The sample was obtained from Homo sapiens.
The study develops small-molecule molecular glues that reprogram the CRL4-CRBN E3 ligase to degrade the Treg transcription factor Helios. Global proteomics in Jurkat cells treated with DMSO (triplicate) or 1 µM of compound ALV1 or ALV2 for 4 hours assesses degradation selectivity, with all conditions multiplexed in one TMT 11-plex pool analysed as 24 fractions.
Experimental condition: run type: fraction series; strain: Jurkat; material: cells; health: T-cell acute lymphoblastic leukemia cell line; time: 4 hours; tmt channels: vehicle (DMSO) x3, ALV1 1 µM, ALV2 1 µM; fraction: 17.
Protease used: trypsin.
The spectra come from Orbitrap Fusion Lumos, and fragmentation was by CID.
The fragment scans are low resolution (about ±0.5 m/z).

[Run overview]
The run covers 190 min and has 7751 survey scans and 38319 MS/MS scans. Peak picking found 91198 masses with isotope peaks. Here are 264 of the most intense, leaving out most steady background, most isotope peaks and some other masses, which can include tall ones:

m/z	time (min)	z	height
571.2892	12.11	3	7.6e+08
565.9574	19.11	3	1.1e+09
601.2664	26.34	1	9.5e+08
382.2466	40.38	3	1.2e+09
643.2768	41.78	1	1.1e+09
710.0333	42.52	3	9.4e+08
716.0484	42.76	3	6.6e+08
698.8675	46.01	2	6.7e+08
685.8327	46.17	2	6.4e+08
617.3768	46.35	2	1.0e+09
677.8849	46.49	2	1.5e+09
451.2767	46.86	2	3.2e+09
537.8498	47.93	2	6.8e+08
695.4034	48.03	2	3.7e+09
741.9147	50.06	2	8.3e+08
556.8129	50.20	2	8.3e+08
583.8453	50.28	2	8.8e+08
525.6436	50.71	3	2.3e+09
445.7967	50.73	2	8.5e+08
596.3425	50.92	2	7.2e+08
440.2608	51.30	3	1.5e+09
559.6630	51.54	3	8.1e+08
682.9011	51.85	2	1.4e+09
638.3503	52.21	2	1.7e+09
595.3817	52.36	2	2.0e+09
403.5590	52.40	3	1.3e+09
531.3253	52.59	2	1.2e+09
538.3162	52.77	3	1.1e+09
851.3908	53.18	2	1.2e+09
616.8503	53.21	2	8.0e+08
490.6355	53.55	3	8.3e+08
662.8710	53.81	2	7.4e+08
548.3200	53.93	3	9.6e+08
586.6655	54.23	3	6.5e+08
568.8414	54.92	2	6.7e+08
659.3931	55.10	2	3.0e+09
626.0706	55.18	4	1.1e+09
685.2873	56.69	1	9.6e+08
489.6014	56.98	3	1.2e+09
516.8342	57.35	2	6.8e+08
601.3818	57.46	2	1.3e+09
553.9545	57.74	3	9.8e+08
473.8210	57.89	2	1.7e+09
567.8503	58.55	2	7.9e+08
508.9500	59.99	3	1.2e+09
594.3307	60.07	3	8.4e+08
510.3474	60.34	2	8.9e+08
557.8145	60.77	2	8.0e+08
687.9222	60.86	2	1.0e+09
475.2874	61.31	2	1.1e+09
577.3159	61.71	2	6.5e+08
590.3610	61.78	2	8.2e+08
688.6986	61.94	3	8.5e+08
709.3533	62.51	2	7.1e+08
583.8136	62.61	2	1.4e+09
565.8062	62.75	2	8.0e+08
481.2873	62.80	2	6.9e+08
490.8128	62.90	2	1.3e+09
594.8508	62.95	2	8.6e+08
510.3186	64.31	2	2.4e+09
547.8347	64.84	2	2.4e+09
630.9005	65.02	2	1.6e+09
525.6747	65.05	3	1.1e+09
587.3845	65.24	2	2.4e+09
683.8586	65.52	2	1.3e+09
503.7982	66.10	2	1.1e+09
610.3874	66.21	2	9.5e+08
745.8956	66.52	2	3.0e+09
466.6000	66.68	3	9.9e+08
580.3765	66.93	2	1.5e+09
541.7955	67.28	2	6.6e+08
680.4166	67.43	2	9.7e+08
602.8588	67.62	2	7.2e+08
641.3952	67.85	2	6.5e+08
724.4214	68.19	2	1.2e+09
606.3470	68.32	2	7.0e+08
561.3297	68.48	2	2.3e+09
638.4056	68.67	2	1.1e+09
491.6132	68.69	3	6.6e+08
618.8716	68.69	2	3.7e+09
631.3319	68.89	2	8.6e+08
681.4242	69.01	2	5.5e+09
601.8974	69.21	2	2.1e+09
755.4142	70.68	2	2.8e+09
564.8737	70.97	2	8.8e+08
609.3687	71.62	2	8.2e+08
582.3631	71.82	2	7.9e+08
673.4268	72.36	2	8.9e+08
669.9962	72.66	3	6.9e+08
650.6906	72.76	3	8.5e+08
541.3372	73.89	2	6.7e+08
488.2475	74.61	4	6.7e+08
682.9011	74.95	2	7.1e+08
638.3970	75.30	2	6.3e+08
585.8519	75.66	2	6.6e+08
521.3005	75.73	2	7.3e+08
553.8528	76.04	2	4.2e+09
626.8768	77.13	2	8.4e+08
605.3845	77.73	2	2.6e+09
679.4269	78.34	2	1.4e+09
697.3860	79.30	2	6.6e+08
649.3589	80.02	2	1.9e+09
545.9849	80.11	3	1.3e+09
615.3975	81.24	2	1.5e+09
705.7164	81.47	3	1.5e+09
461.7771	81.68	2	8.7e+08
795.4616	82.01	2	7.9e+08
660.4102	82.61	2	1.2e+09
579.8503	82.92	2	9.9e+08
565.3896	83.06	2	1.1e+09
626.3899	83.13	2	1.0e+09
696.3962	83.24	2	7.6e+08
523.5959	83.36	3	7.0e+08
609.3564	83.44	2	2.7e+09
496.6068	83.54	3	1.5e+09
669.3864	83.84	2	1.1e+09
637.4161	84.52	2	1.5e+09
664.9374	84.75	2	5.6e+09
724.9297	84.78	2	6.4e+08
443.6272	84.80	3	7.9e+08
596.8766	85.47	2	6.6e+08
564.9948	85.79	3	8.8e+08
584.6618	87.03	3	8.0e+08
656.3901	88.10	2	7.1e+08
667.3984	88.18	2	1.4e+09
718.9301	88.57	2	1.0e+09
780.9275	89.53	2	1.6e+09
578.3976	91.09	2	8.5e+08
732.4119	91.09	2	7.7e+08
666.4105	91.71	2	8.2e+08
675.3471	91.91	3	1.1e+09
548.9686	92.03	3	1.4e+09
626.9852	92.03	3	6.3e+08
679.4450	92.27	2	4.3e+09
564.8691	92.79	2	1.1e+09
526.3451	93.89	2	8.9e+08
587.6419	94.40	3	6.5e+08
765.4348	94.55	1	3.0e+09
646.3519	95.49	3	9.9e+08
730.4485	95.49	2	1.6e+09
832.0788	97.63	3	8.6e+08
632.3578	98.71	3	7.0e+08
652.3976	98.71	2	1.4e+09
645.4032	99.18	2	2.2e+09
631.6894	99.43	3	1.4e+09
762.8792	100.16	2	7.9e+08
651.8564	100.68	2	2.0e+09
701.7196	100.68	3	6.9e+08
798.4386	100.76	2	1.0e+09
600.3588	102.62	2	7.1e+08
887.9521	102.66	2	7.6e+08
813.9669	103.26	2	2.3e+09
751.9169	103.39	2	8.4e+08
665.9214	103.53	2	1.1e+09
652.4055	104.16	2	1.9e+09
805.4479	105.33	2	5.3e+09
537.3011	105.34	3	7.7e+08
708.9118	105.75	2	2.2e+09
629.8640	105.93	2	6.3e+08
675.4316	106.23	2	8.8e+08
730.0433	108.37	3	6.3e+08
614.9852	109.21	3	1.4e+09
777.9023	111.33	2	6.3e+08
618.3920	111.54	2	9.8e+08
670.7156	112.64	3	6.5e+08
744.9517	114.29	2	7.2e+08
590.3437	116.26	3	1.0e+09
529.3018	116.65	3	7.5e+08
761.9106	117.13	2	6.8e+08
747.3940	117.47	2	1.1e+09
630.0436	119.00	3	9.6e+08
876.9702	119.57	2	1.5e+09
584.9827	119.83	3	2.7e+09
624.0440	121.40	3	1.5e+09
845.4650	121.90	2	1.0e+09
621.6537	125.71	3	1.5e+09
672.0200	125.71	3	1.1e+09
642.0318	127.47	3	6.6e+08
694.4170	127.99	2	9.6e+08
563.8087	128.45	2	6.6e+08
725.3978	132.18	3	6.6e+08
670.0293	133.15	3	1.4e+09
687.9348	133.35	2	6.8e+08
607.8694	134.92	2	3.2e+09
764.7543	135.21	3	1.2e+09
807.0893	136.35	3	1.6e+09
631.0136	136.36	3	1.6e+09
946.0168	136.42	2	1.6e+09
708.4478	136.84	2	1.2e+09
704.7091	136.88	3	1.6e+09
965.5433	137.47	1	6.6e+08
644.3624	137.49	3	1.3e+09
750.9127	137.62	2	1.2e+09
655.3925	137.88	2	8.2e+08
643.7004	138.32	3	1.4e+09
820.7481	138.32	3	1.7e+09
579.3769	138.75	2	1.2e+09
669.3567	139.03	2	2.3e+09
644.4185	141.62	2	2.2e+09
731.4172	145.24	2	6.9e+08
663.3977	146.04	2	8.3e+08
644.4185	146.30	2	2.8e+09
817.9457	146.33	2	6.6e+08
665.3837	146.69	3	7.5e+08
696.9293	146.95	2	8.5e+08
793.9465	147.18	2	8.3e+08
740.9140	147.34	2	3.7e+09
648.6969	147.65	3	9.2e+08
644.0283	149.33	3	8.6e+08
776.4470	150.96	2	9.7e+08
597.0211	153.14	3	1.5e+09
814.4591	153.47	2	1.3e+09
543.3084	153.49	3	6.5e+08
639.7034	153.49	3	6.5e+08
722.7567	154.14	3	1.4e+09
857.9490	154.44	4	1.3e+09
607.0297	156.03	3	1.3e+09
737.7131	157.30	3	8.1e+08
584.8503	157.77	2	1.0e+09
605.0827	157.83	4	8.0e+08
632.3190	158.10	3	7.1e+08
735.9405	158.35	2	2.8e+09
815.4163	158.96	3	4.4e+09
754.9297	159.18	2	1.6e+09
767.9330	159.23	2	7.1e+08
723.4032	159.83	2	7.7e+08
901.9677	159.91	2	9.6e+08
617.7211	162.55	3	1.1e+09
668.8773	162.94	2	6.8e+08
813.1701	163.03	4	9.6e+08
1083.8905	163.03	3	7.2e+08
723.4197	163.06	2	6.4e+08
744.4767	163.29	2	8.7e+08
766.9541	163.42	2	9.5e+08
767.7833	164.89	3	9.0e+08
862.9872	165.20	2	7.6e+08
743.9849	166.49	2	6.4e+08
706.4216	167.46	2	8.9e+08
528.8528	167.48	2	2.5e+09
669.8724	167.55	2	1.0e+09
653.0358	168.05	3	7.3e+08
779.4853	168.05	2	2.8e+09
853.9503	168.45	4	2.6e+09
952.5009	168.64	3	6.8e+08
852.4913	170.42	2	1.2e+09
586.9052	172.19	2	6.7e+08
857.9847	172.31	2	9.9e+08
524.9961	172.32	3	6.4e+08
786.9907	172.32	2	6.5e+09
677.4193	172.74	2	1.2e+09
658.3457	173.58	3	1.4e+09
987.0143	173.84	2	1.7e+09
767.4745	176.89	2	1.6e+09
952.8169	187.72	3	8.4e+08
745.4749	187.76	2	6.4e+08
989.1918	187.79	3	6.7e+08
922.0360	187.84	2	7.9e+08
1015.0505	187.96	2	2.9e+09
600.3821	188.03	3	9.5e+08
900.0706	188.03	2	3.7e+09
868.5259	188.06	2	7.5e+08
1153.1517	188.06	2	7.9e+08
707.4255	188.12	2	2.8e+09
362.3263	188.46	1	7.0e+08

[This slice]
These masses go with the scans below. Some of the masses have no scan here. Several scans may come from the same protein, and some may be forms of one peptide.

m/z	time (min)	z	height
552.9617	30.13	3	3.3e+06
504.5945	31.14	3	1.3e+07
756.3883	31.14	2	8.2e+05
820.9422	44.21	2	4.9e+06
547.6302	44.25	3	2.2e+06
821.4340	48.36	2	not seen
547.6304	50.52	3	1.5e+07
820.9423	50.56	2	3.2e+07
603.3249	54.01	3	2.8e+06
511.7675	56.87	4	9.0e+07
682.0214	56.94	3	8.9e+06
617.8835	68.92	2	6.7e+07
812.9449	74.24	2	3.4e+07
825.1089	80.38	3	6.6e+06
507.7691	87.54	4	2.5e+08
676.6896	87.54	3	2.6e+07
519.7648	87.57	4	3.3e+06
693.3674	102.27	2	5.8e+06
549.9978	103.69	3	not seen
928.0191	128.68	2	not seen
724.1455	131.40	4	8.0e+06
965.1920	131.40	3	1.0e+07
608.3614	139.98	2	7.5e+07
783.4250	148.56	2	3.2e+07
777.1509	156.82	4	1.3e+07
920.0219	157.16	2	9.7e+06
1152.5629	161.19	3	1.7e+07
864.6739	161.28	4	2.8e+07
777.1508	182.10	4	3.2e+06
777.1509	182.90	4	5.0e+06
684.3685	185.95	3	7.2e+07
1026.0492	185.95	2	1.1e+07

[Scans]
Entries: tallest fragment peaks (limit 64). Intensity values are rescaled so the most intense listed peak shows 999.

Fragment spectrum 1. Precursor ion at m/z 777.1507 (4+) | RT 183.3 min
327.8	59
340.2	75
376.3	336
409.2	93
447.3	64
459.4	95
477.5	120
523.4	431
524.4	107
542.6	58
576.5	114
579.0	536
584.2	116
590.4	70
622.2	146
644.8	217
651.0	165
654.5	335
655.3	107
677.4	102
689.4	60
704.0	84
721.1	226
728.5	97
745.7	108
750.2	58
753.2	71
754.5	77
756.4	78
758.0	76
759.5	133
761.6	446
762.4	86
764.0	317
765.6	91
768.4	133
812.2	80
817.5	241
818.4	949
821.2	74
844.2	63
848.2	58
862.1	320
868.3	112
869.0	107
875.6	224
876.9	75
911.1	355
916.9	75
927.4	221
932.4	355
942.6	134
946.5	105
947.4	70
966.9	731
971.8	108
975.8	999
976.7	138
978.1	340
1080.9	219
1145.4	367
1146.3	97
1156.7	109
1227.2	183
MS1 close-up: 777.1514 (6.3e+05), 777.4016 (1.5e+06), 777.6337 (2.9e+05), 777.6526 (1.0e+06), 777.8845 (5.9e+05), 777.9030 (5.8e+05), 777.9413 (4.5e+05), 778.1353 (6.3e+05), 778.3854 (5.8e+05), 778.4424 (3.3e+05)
Best candidate: (tmt)-YHQHLQEQLDLDLSPLEYMM(ox)K(tmt)
Confidence: 0.95
Labelled peaks:
376.3 → y1
523.4 → y2
654.5 → y3
327.8 → y3 2+
817.5 → y4
409.2 → y4 2+
946.5 → y5
1156.7 → y7
579.0 → y7 2+
704.0 → b9 2+
761.6 → b10 2+
875.6 → b12 2+
584.2 → b12 3+
932.4 → b13 2+
975.8 → b14 2+
651.0 → b14 3+
1080.9 → b16 2+
721.1 → b16 3+
1145.4 → b17 2+
764.0 → b17 3+
862.1 → b19 3+
911.1 → b20 3+
524.4 → y2 M+1
655.3 → y3 M+1
947.4 → y5 M+1

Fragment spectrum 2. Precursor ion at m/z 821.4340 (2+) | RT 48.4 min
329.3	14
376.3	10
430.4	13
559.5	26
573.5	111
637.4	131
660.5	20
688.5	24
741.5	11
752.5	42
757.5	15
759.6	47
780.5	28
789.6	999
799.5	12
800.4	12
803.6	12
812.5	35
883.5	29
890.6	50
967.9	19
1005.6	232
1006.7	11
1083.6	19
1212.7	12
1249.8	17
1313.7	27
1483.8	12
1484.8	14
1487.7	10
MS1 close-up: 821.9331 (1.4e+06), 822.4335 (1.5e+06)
Best candidate: (tmt)-VTETVMN(deam)GGM(ox)K(tmt)
Confidence: 0.99
Labelled peaks:
376.3 → y1
637.4 → y4
752.5 → y5
883.5 → y6
1313.7 → y10
329.3 → b1
430.4 → b2
559.5 → b3
660.5 → b4
759.6 → b5
890.6 → b6
1005.6 → b7
741.5 → b5-H2O
812.5 → precursor-H2O 2+
1006.7 → b7 M+1

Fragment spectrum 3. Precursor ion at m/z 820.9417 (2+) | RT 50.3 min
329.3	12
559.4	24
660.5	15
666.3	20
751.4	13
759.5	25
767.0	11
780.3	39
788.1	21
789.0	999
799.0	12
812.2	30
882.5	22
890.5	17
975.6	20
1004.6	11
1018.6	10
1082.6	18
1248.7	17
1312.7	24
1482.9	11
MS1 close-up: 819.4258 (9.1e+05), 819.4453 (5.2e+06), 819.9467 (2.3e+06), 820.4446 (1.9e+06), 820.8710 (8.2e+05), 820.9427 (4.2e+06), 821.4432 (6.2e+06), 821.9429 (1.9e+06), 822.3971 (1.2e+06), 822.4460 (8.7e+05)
Relative to scan 2, this peptide measures about 0.98 Da lighter. The peaks in common include scan 2's b1, b3, b4, b5 and b6.
Best candidate: (tmt)-VTETVMNGGM(ox)K(tmt)
Confidence: 0.90
Labelled peaks:
751.4 → y5
882.5 → y6
1082.6 → y8
1312.7 → y10
329.3 → b1
559.4 → b3
660.5 → b4
759.5 → b5
890.5 → b6
1004.6 → b7
1248.7 → b10-NH3
812.2 → precursor-H2O 2+

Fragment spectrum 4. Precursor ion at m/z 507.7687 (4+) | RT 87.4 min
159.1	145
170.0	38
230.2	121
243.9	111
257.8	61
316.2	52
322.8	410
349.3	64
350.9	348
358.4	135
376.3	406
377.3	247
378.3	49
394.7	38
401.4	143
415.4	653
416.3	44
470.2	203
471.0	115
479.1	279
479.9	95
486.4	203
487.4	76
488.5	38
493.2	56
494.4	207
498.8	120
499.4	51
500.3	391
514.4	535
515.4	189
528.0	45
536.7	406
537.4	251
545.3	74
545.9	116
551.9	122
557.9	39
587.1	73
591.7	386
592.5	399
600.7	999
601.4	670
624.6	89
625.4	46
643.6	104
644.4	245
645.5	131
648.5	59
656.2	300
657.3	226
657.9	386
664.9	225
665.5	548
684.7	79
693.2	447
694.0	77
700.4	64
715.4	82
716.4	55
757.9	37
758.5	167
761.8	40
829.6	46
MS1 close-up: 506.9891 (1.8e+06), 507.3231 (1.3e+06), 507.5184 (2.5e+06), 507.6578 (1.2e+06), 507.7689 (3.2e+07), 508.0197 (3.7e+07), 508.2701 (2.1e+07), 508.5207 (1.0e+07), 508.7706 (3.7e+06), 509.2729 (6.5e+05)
Best candidate: (tmt)-FHWEQDQIAHMK(tmt)
Confidence: 0.99
Labelled peaks:
376.3 → y1
644.4 → y3
322.8 → y3 2+
715.4 → y4
479.1 → y6 2+
664.9 → y9 2+
757.9 → y10 2+
514.4 → b2
257.8 → b2 2+
700.4 → b3
350.9 → b3 2+
829.6 → b4
415.4 → b4 2+
693.2 → b9 2+
349.3 → a1
486.4 → a2
536.7 → y7 2+ or b6 2+
600.7 → b7 2+ or y8 2+
159.1 → W immonium
515.4 → b2 M+1
645.5 → y3 M+1

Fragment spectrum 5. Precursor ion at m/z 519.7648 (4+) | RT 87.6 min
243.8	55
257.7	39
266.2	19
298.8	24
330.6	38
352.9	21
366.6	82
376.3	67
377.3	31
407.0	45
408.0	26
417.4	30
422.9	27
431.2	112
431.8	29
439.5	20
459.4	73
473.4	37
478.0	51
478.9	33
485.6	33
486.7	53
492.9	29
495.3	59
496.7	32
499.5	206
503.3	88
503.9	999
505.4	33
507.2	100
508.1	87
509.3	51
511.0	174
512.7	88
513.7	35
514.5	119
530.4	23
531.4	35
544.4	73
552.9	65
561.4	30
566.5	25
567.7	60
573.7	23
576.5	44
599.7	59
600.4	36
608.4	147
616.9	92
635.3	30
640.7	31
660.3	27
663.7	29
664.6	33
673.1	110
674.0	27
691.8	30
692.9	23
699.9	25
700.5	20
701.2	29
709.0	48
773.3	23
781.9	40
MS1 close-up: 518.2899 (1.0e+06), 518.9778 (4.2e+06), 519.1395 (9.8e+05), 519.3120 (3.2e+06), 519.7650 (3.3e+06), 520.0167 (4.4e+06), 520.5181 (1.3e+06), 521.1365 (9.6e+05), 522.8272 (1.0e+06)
Best candidate: (tmt)-FHW(diox)EQDQIAHM(ox)K(tmt)
Confidence: 0.80
Alternatives: another sequence or form (prob. 0.20)
Labelled peaks:
376.3 → y1
660.3 → y3
673.1 → y9 2+
514.5 → b2
431.2 → b4 2+
616.9 → b7 2+
366.6 → b3 2+ or y4 2+

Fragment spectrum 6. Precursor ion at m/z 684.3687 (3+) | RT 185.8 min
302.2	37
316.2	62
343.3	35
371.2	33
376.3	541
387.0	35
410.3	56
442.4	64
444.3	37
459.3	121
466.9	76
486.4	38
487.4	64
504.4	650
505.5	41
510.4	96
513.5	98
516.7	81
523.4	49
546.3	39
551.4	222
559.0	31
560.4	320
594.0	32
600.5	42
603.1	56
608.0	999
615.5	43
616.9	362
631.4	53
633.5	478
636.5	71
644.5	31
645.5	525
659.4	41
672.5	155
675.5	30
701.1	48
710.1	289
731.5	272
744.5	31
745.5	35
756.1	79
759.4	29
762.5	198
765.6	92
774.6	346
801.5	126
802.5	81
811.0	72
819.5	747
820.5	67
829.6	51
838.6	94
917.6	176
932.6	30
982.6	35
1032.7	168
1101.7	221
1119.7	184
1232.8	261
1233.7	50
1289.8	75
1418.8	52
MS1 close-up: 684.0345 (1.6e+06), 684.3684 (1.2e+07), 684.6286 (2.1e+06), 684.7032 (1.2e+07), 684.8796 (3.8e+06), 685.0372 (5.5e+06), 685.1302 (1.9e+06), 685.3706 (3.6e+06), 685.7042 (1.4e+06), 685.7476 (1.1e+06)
Best candidate: (tmt)-IVASMWDSLGEEQK(tmt)
Confidence: 0.99
Labelled peaks:
376.3 → y1
504.4 → y2
633.5 → y3
762.5 → y4
819.5 → y5
410.3 → y5 2+
932.6 → y6
466.9 → y6 2+
510.4 → y7 2+
343.3 → b1
442.4 → b2
513.5 → b3
600.5 → b4
731.5 → b5
917.6 → b6
459.3 → b6 2+
1032.7 → b7
516.7 → b7 2+
1119.7 → b8
560.4 → b8 2+
1232.8 → b9
616.9 → b9 2+
1289.8 → b10
645.5 → b10 2+
1418.8 → b11
710.1 → b11 2+
774.6 → b12 2+
838.6 → b13 2+
486.4 → y2-H2O
487.4 → y2-NH3
615.5 → y3-H2O
744.5 → y4-H2O
745.5 → y4-NH3
801.5 → y5-H2O
559.0 → y8-H2O 2+
1101.7 → b8-H2O
551.4 → b8-H2O 2+
608.0 → b9-H2O 2+
636.5 → b10-H2O 2+
701.1 → b11-H2O 2+
765.6 → b12-H2O 2+
829.6 → b13-H2O 2+
505.5 → y2 M+1
820.5 → y5 M+1
1233.7 → b9 M+1

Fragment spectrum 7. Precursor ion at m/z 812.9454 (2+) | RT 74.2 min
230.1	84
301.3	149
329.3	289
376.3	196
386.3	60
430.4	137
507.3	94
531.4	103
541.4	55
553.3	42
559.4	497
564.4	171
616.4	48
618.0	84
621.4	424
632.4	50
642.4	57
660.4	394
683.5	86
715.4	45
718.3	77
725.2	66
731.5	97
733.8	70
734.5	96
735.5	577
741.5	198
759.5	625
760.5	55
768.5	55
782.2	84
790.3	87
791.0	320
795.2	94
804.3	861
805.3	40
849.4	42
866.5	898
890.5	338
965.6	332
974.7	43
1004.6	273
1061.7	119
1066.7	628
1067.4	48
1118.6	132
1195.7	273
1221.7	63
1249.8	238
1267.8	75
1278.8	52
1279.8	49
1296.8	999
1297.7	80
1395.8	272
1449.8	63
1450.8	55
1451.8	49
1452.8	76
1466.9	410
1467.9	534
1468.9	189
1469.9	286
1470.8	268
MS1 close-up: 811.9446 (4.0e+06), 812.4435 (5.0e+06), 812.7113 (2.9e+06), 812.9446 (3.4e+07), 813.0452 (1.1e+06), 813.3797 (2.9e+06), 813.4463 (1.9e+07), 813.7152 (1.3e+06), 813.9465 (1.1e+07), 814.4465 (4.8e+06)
Relative to scan 3, this peptide measures about 15.99 Da lighter. Recurring here: scan 3's b1, b3, b4, b5, b6 and b7. Moved by the same mass: scan 3's y5 to 735.5, y6 to 866.5, y8 to 1066.7, y10 to 1296.8.
Best candidate: (tmt)-VTETVMNGGMK(tmt)
Confidence: 0.99
Labelled peaks:
376.3 → y1
507.3 → y2
564.4 → y3
621.4 → y4
735.5 → y5
866.5 → y6
965.6 → y7
1066.7 → y8
1195.7 → y9
1296.8 → y10
329.3 → b1
430.4 → b2
559.4 → b3
660.4 → b4
759.5 → b5
890.5 → b6
1004.6 → b7
1061.7 → b8
1118.6 → b9
1249.8 → b10
718.3 → y5-NH3
849.4 → y6-NH3
1278.8 → y10-H2O
541.4 → b3-H2O
642.4 → b4-H2O
741.5 → b5-H2O
301.3 → a1
531.4 → a3
632.4 → a4
731.5 → a5
1221.7 → a10
804.3 → precursor-H2O 2+
760.5 → b5 M+1
1279.8 → y10-H2O M+1
1297.7 → y10 M+1

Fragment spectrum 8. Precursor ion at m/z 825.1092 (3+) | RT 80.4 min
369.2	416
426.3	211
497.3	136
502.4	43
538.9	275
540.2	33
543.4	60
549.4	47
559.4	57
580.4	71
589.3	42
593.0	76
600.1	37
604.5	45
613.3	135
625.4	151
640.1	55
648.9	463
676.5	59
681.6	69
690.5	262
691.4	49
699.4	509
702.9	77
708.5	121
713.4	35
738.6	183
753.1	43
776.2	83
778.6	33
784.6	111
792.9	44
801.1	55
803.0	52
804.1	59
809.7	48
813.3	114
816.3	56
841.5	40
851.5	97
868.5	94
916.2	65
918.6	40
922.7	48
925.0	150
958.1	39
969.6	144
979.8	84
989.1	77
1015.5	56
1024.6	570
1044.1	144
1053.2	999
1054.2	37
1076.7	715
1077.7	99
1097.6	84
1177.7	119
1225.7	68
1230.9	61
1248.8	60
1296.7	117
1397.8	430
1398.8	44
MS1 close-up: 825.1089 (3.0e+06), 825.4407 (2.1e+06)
Best candidate: (tmt)-GAGSGPGAGQQQATPGALLQAGPPR
Confidence: 0.99
Labelled peaks:
369.2 → y3
426.3 → y4
497.3 → y5
625.4 → y6
738.6 → y7
851.5 → y8
922.7 → y9
1076.7 → y11
538.9 → y11 2+
1177.7 → y12
589.3 → y12 2+
1248.8 → y13
753.1 → y15 2+
958.1 → y20 2+
502.4 → b4
559.4 → b5
713.4 → b7
784.6 → b8
841.5 → b9
969.6 → b10
1097.6 → b11
1225.7 → b12
613.3 → b12 2+
1296.7 → b13
648.9 → b13 2+
1397.8 → b14
699.4 → b14 2+
776.2 → b16 2+
868.5 → b18 2+
925.0 → b19 2+
989.1 → b20 2+
1024.6 → b21 2+
1053.2 → b22 2+
580.4 → y12-H2O 2+
604.5 → b12-H2O 2+
690.5 → b14-H2O 2+
803.0 → b17-H2O 2+
916.2 → b19-H2O 2+
1044.1 → b22-H2O 2+
1077.7 → y11 M+1
1398.8 → b14 M+1

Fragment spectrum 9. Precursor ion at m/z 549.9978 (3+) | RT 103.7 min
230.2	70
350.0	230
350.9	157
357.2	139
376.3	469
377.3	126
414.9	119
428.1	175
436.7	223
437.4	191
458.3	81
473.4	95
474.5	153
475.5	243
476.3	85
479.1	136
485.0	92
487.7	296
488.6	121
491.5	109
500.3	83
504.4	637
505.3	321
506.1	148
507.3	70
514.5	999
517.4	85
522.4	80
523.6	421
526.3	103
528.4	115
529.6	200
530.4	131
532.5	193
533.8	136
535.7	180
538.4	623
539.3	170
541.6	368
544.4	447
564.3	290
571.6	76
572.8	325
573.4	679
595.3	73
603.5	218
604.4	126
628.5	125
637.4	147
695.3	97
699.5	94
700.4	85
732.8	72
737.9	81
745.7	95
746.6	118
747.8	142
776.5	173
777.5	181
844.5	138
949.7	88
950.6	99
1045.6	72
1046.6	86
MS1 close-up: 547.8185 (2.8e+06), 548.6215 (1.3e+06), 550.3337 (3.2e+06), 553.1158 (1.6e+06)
Best candidate: (tmt)-IAFNTPTAVQK(tmt)
Confidence: 0.95
Labelled peaks:
376.3 → y1
504.4 → y2
603.5 → y3
436.7 → y6 2+
776.5 → b5
1045.6 → b8
523.6 → b8 2+
572.8 → b9 2+
514.5 → b8-H2O 2+
487.7 → y7 2+ or b7 2+
377.3 → y1 M+1

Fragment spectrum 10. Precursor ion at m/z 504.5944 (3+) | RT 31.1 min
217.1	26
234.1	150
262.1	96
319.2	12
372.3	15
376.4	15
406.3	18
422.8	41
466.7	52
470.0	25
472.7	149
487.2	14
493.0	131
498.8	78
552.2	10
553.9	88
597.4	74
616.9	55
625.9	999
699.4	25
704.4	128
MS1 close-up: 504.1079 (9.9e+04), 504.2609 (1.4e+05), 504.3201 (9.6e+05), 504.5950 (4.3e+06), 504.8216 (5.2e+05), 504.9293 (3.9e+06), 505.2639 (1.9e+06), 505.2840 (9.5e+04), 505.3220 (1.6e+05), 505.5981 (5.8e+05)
Best candidate: NFGSYVTHETK(tmt)
Confidence: 0.99
Labelled peaks:
376.4 → y1
422.8 → y5 2+
472.7 → y6 2+
553.9 → y7 2+
597.4 → y8 2+
625.9 → y9 2+
699.4 → y10 2+
466.7 → y10 3+
262.1 → b2
319.2 → b3
406.3 → b4
616.9 → y9-H2O 2+
234.1 → a2
498.8 → precursor-H2O 3+

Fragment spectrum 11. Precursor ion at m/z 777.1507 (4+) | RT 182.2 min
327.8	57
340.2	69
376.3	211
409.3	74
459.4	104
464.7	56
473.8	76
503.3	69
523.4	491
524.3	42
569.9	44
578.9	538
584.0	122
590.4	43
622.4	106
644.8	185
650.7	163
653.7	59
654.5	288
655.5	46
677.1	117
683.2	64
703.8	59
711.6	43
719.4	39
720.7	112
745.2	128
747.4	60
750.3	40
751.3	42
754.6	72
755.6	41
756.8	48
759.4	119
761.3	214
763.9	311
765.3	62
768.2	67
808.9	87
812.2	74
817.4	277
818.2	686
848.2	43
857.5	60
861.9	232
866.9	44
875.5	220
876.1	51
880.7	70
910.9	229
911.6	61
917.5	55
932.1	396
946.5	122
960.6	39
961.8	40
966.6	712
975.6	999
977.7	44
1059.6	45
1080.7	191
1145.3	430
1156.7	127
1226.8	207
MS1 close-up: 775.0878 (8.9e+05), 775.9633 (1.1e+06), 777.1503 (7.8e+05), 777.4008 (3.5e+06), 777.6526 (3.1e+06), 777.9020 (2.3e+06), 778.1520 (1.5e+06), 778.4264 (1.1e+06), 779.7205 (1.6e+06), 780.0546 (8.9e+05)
The same precursor as scan 1. Shared peaks include scan 1's y2, y3, y3 2+, y4, y4 2+, y5, y7 and y7 2+.
Best candidate: (tmt)-YHQHLQEQLDLDLSPLEYMM(ox)K(tmt)
Confidence: 0.95
Labelled peaks:
376.3 → y1
523.4 → y2
654.5 → y3
327.8 → y3 2+
817.4 → y4
409.3 → y4 2+
946.5 → y5
473.8 → y5 2+
1059.6 → y6
1156.7 → y7
578.9 → y7 2+
622.4 → y8 2+
761.3 → b10 2+
818.2 → b11 2+
875.5 → b12 2+
932.1 → b13 2+
975.6 → b14 2+
650.7 → b14 3+
1080.7 → b16 2+
720.7 → b16 3+
1145.3 → b17 2+
763.9 → b17 3+
1226.8 → b18 2+
861.9 → b19 3+
910.9 → b20 3+
808.9 → b11-H2O 2+
966.6 → b14-H2O 2+
524.3 → y2 M+1
655.5 → y3 M+1

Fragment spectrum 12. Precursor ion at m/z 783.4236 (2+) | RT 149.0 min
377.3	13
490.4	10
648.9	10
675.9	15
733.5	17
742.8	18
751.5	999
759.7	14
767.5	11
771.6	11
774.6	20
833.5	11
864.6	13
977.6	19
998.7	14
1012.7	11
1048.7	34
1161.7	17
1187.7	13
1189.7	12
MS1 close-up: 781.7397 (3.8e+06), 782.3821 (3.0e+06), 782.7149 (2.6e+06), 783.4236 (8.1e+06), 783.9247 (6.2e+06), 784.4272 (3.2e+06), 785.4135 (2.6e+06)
Best candidate: (tmt)-FLNEMIAPVM(ox)R
Confidence: 0.90
Labelled peaks:
977.6 → b6
1048.7 → b7
774.6 → precursor-H2O 2+

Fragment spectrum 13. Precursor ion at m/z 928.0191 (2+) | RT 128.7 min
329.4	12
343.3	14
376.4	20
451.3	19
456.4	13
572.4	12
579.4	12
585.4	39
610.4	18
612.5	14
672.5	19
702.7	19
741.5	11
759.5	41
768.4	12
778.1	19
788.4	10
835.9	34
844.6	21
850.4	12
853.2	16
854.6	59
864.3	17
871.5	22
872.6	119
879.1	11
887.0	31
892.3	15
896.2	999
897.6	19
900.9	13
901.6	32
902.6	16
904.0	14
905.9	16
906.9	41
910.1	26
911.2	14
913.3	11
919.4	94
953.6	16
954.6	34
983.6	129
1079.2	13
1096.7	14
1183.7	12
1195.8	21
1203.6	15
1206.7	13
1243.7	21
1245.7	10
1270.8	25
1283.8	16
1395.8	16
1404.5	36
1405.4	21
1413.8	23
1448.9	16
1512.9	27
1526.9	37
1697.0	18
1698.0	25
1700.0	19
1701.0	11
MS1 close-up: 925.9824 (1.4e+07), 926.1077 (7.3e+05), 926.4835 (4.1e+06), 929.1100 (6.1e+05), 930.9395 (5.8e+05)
Best candidate: (tmt)-ILESSIPM(ox)EYAK(tmt)
Confidence: 0.99
Labelled peaks:
376.4 → y1
610.4 → y3
983.6 → y6
1270.8 → y9
1512.9 → y11
585.4 → b3
759.5 → b5
872.6 → b6
1245.7 → b9
854.6 → b6-H2O
844.6 → a6
919.4 → precursor-H2O 2+

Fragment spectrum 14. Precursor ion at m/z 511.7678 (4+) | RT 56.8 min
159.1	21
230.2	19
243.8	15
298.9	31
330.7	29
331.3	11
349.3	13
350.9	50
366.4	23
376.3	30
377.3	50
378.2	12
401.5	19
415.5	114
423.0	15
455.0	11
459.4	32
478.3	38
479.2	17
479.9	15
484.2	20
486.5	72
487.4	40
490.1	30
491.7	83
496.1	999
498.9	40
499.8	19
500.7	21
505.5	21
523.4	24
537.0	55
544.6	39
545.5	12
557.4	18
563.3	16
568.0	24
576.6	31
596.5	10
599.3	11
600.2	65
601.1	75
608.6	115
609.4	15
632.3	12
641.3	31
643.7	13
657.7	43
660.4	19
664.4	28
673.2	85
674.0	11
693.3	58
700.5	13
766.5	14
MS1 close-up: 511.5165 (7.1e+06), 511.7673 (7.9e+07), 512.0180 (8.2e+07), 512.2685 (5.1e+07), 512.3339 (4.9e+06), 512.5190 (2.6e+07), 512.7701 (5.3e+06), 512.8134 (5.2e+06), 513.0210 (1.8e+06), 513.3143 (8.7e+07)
Against scan 4, the neutral mass is about 16.00 Da heavier. Shared peaks include that scan's b4 2+ and y1. Moved by the same mass, divided by the ion's charge: scan 4's y9 2+ to 673.2.
Best candidate: (tmt)-FHWEQDQIAHM(ox)K(tmt)
Confidence: 0.99
Labelled peaks:
376.3 → y1
523.4 → y2
608.6 → y8 2+
673.2 → y9 2+
377.3 → b1
415.5 → b4 2+
537.0 → b6 2+
496.1 → b2-H2O
159.1 → W immonium
378.2 → b1 M+1

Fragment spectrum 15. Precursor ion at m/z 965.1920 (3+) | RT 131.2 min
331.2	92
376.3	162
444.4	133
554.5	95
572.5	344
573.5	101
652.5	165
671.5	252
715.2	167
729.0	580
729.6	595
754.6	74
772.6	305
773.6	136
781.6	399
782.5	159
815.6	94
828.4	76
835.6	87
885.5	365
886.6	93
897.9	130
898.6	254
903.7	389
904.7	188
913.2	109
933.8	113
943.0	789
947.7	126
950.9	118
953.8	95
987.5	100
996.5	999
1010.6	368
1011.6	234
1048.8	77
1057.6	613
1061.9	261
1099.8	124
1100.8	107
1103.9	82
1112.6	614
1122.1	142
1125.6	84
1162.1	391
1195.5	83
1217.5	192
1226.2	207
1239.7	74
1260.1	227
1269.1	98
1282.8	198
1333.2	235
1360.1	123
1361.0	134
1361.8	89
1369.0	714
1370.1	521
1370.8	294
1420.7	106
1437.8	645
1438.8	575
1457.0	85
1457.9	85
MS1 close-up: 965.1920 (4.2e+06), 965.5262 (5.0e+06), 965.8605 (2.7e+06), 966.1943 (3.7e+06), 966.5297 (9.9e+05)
Best candidate: (tmt)-TLQVTMPVK(tmt)PTNDNDEFEK(tmt)
Confidence: 0.99
Labelled peaks:
376.3 → y1
652.5 → y3
781.6 → y4
1010.6 → y6
1125.6 → y7
1239.7 → y8
1437.8 → y10
947.7 → y12 2+
996.5 → y13 2+
1061.9 → y14 2+
331.2 → b1
444.4 → b2
572.5 → b3
671.5 → b4
772.6 → b5
903.7 → b6
1099.8 → b8
1457.0 → b9
729.0 → b9 2+
828.4 → b11 2+
943.0 → b13 2+
1122.1 → b16 2+
1195.5 → b17 2+
1260.1 → b18 2+
1420.7 → y10-NH3
554.5 → b3-H2O
754.6 → b5-H2O
933.8 → b13-H2O 2+
573.5 → b3 M+1
773.6 → b5 M+1
782.5 → y4 M+1
904.7 → b6 M+1
1011.6 → y6 M+1
1100.8 → b8 M+1
1438.8 → y10 M+1
1457.9 → b9 M+1

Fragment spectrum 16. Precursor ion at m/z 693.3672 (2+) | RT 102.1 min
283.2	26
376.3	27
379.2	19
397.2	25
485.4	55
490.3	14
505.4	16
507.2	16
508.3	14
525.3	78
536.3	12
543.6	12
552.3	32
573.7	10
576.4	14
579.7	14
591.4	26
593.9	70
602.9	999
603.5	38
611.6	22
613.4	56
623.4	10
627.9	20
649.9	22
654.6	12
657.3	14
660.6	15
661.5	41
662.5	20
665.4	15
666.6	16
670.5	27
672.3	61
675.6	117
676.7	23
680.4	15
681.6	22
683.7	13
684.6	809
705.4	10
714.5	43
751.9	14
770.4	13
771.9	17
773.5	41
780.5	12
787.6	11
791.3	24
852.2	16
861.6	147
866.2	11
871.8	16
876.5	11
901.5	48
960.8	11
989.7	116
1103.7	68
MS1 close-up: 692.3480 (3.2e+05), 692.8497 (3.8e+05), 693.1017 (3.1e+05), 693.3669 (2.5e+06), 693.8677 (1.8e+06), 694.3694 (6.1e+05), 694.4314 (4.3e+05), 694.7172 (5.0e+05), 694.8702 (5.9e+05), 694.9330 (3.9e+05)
Best candidate: (tmt)-AAIQTFQNTY
Confidence: 0.99
Labelled peaks:
283.2 → y2
397.2 → y3
525.3 → y4
672.3 → y5
773.5 → y6
901.5 → y7
485.4 → b3
613.4 → b4
714.5 → b5
861.6 → b6
989.7 → b7
1103.7 → b8
684.6 → precursor-H2O 2+

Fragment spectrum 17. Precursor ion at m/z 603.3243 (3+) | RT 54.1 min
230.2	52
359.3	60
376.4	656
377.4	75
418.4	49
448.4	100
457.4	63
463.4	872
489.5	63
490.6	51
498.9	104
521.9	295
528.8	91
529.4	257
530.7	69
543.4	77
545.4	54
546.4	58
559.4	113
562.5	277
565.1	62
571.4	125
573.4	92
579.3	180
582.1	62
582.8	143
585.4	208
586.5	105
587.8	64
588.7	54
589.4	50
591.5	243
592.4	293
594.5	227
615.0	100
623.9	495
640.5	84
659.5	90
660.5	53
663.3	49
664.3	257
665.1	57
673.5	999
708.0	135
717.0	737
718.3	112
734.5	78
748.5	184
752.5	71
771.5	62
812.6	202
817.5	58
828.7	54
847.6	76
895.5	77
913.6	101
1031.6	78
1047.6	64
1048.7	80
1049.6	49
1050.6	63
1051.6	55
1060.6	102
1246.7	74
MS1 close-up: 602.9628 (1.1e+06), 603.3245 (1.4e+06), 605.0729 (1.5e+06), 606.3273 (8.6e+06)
Best candidate: (tmt)-GQNPN(deam)ATFGEVSK(tmt)
Confidence: 0.90
Labelled peaks:
376.4 → y1
463.4 → y2
562.5 → y3
748.5 → y5
498.9 → y7 2+
640.5 → y10 2+
529.4 → b3
812.6 → b6
913.6 → b7
457.4 → b7 2+
1060.6 → b8
559.4 → b9 2+
1246.7 → b10
623.9 → b10 2+
673.5 → b11 2+
717.0 → b12 2+
359.3 → y1-NH3
545.4 → y3-NH3
752.5 → y12-H2O 2+
521.9 → b8-H2O 2+
615.0 → b10-H2O 2+
664.3 → b11-H2O 2+
708.0 → b12-H2O 2+
448.4 → y6 2+ or b7-H2O 2+
377.4 → y1 M+1

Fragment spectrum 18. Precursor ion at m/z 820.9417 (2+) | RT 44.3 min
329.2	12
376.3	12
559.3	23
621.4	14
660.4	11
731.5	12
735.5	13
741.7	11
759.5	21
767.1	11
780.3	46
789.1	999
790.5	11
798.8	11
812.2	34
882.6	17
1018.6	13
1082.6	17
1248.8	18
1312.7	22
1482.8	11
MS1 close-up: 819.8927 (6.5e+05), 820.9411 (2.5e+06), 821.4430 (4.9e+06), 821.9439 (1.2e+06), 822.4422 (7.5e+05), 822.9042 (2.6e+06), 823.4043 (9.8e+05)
The same precursor as scan 3, but 6 min earlier. A modification may sit on another residue here, which would move the fragments between the two sites. Shared peaks include that scan's b1, b3, b4, b5 and y10.
Best candidate: (tmt)-VTETVM(ox)NGGMK(tmt)
Confidence: 0.90
Labelled peaks:
376.3 → y1
621.4 → y4
1312.7 → y10
329.2 → b1
559.3 → b3
660.4 → b4
759.5 → b5
812.2 → precursor-H2O 2+

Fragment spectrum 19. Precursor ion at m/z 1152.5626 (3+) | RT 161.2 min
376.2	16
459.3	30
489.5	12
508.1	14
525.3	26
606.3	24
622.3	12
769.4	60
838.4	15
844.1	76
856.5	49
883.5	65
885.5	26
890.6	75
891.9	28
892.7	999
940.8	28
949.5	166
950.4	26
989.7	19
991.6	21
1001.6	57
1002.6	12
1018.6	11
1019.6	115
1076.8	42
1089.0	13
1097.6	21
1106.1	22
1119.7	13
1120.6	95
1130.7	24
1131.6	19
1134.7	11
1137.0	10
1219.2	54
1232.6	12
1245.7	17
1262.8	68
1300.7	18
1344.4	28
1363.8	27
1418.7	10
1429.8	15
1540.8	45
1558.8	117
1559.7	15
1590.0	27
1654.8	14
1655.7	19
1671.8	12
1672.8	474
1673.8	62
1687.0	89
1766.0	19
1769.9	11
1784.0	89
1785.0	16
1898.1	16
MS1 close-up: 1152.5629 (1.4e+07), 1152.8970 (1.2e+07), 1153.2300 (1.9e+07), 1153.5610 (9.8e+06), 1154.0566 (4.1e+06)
Best candidate: (tmt)-NDFYSYEPPSENPPPETGESVC(cam)LQLK(tmt)
Confidence: 0.99
Labelled peaks:
489.5 → y2
890.6 → y5
989.7 → y6
1076.8 → y7
1262.8 → y9
1363.8 → y10
1590.0 → y12
1687.0 → y13
844.1 → y13 2+
1784.0 → y14
892.7 → y14 2+
1898.1 → y15
949.5 → y15 2+
1106.1 → y18 2+
1219.2 → y20 2+
1344.4 → y22 2+
459.3 → b2
606.3 → b3
769.4 → b4
856.5 → b5
1019.6 → b6
1429.8 → b10
1558.8 → b11
1672.8 → b12
1769.9 → b13
885.5 → b13 2+
883.5 → y14-H2O 2+
1001.6 → b6-H2O
1130.7 → b7-H2O
991.6 → a6
1120.6 → a7
1002.6 → b6-H2O M+1
1131.6 → b7-H2O M+1
1559.7 → b11 M+1
1673.8 → b12 M+1
1785.0 → y14 M+1

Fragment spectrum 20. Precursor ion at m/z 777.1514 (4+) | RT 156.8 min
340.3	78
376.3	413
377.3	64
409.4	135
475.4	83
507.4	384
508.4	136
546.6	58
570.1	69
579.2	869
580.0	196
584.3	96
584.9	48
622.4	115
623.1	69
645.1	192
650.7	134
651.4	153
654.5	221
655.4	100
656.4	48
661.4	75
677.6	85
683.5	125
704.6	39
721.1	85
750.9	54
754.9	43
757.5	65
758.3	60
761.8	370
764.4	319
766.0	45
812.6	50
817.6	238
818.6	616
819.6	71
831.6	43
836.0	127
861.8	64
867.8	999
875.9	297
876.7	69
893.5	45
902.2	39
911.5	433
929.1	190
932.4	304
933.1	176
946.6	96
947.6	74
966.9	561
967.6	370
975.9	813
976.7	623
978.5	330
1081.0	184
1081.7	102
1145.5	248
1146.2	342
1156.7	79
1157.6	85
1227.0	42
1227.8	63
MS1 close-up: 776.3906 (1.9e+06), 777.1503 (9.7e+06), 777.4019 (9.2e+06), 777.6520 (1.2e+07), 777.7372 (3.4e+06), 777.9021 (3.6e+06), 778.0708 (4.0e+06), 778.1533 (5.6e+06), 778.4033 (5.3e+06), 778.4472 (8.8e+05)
Same precursor as scan 1, but 27 min earlier. A modification may sit on another residue here, which would move the fragments between the two sites. The peaks in common include scan 1's b17 2+, y1, y3, y4, y4 2+, y5, y7 and y7 2+.
Best candidate: (tmt)-YHQHLQEQLDLDLSPLEYM(ox)MK(tmt)
Confidence: 0.95
Labelled peaks:
376.3 → y1
507.4 → y2
654.5 → y3
817.6 → y4
409.4 → y4 2+
946.6 → y5
1156.7 → y7
579.2 → y7 2+
622.4 → y8 2+
761.8 → b10 2+
875.9 → b12 2+
584.3 → b12 3+
932.4 → b13 2+
975.9 → b14 2+
1081.0 → b16 2+
721.1 → b16 3+
1145.5 → b17 2+
1227.0 → b18 2+
377.3 → y1 M+1
508.4 → y2 M+1
655.4 → y3 M+1
947.6 → y5 M+1

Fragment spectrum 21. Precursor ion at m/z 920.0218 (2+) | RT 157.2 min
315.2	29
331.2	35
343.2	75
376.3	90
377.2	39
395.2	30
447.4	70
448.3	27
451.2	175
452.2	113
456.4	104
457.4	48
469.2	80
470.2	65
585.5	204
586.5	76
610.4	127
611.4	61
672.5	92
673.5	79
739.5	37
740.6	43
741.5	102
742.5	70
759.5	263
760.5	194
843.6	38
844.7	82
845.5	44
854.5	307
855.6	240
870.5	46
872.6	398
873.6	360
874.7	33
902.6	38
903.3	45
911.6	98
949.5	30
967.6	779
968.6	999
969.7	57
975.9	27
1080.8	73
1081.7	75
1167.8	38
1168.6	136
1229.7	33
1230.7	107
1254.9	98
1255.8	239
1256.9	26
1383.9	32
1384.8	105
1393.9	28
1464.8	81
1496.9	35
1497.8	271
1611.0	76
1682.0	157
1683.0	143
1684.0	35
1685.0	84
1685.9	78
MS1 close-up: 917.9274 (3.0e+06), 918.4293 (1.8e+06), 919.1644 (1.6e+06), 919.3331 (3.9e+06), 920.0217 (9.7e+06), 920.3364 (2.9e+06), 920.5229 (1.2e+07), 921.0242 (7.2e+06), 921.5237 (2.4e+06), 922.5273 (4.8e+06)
Compared with scan 13, this peptide measures about 15.99 Da lighter. Recurring here: scan 13's b3, b5, b6, y1 and y3. Moved by the same mass: that scan's b9 to 1229.7, y6 to 967.6, y9 to 1254.9, y11 to 1496.9.
Best candidate: (tmt)-ILESSIPMEYAK(tmt)
Confidence: 0.99
Labelled peaks:
376.3 → y1
447.4 → y2
610.4 → y3
739.5 → y4
870.5 → y5
967.6 → y6
1080.8 → y7
1167.8 → y8
1254.9 → y9
1383.9 → y10
1496.9 → y11
343.2 → b1
456.4 → b2
585.5 → b3
672.5 → b4
759.5 → b5
872.6 → b6
1229.7 → b9
949.5 → y6-H2O
741.5 → b5-H2O
854.5 → b6-H2O
315.2 → a1
844.7 → a6
448.3 → y2 M+1
586.5 → b3 M+1
611.4 → y3 M+1

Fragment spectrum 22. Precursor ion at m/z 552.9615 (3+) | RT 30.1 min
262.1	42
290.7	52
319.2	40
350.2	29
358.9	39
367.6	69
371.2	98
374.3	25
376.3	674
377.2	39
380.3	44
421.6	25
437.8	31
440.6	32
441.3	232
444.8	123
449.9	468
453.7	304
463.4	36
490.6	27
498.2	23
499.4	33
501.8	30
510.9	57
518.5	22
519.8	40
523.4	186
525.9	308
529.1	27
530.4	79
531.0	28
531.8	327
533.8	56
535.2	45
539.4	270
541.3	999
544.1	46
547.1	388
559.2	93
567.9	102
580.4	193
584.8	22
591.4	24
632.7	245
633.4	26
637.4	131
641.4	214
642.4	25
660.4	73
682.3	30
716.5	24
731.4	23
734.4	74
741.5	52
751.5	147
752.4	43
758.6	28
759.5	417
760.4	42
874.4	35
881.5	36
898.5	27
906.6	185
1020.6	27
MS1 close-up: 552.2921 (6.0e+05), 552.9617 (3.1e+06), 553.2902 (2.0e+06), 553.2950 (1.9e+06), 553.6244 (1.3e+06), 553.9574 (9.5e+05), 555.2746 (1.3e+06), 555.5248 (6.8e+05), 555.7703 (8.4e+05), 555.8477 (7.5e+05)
Compared with scan 3, the neutral mass is about 15.99 Da heavier. Recurring here: that scan's b4, b5 and y5. Shifted by that mass: scan 3's b6 to 906.6, b7 to 1020.6, y6 to 898.5.
Best candidate: (tmt)-VTETVM(ox)NGGM(ox)K(tmt)
Confidence: 0.99
Labelled peaks:
376.3 → y1
523.4 → y2
580.4 → y3
290.7 → y3 2+
637.4 → y4
751.5 → y5
898.5 → y6
449.9 → y6 2+
499.4 → y7 2+
660.4 → b4
759.5 → b5
380.3 → b5 2+
906.6 → b6
453.7 → b6 2+
1020.6 → b7
510.9 → b7 2+
539.4 → b8 2+
567.9 → b9 2+
641.4 → b10 2+
734.4 → y5-NH3
881.5 → y6-NH3
741.5 → b5-H2O
371.2 → b5-H2O 2+
444.8 → b6-H2O 2+
547.1 → precursor-H2O 3+
377.2 → y1 M+1
752.4 → y5 M+1
760.4 → b5 M+1

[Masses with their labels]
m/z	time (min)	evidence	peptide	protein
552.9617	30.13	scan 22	(tmt)-VTETVM(ox)NGGM(ox)K(tmt)	PPP6R3
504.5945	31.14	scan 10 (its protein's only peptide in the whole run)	NFGSYVTHETK(tmt)	DYNLL1 (or a close relative) (rests on one peptide)
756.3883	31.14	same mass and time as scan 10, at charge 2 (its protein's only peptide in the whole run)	NFGSYVTHETK(tmt)	DYNLL1 (or a close relative) (rests on one peptide)
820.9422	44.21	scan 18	(tmt)-VTETVM(ox)NGGMK(tmt)	PPP6R3
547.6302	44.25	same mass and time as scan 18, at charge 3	(tmt)-VTETVM(ox)NGGMK(tmt)	PPP6R3
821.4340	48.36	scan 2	(tmt)-VTETVMN(deam)GGM(ox)K(tmt)	PPP6R3
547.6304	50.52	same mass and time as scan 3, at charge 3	(tmt)-VTETVMNGGM(ox)K(tmt)	PPP6R3
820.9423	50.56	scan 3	(tmt)-VTETVMNGGM(ox)K(tmt)	PPP6R3
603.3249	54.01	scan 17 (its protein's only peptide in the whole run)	(tmt)-GQNPN(deam)ATFGEVSK(tmt)	TOX4 (or a close relative) (rests on one peptide)
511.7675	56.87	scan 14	(tmt)-FHWEQDQIAHM(ox)K(tmt)	ABCF2
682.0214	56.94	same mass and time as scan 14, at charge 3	(tmt)-FHWEQDQIAHM(ox)K(tmt)	ABCF2
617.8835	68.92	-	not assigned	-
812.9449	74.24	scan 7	(tmt)-VTETVMNGGMK(tmt)	PPP6R3
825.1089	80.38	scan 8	(tmt)-GAGSGPGAGQQQATPGALLQAGPPR	SNRNP40
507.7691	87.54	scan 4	(tmt)-FHWEQDQIAHMK(tmt)	ABCF2
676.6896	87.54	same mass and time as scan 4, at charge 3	(tmt)-FHWEQDQIAHMK(tmt)	ABCF2
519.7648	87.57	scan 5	(tmt)-FHW(diox)EQDQIAHM(ox)K(tmt) (uncertain)	ABCF2, if the peptide is right
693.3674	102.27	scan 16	(tmt)-AAIQTFQNTY	SNRNP40
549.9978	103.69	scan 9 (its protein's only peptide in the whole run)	(tmt)-IAFNTPTAVQK(tmt)	ITM2A (rests on one peptide)
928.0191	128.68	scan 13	(tmt)-ILESSIPM(ox)EYAK(tmt)	TDRD3
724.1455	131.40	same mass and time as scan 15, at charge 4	(tmt)-TLQVTMPVK(tmt)PTNDNDEFEK(tmt)	TDRD3
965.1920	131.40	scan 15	(tmt)-TLQVTMPVK(tmt)PTNDNDEFEK(tmt)	TDRD3
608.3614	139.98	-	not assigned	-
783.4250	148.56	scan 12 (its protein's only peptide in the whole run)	(tmt)-FLNEMIAPVM(ox)R	PCYOX1 (rests on one peptide)
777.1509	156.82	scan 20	(tmt)-YHQHLQEQLDLDLSPLEYM(ox)MK(tmt)	ABCF2
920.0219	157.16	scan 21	(tmt)-ILESSIPMEYAK(tmt)	TDRD3
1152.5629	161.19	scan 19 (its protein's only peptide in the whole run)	(tmt)-NDFYSYEPPSENPPPETGESVC(cam)LQLK(tmt)	PDCD2 (rests on one peptide)
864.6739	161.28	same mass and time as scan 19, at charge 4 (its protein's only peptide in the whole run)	(tmt)-NDFYSYEPPSENPPPETGESVC(cam)LQLK(tmt)	PDCD2 (rests on one peptide)
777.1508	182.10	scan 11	(tmt)-YHQHLQEQLDLDLSPLEYMM(ox)K(tmt)	ABCF2
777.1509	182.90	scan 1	(tmt)-YHQHLQEQLDLDLSPLEYMM(ox)K(tmt)	ABCF2
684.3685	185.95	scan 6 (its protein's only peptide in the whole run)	(tmt)-IVASMWDSLGEEQK(tmt)	TOX4 (or a close relative) (rests on one peptide)
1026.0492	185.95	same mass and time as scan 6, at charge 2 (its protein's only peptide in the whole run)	(tmt)-IVASMWDSLGEEQK(tmt)	TOX4 (or a close relative) (rests on one peptide)

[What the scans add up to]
- Scans 1, 4, 11, 14 and 20: 2 peptides of ATP-binding cassette sub-family F member 2 (ABCF2, Q9UG63). These scans cover residues 328-339 and 465-485 of its 623 residues. Scan 5 may belong here too.
- Scans 6 and 17: 2 peptides of TOX high mobility group box family member 4 (TOX4, O94842). These scans cover residues 243-269 of its 621 residues. Each could also come from a close relative.
- Scans 8 and 16: 2 peptides of U5 small nuclear ribonucleoprotein 40 kDa protein (SNRNP40, Q96DI7). These scans cover residues 27-51 and 185-194 of its 357 residues.
- Scans 13, 15 and 21: 2 peptides of Tudor domain-containing protein 3 (TDRD3, Q9H7E2). These scans cover residues 114-132 and 543-554 of its 651 residues.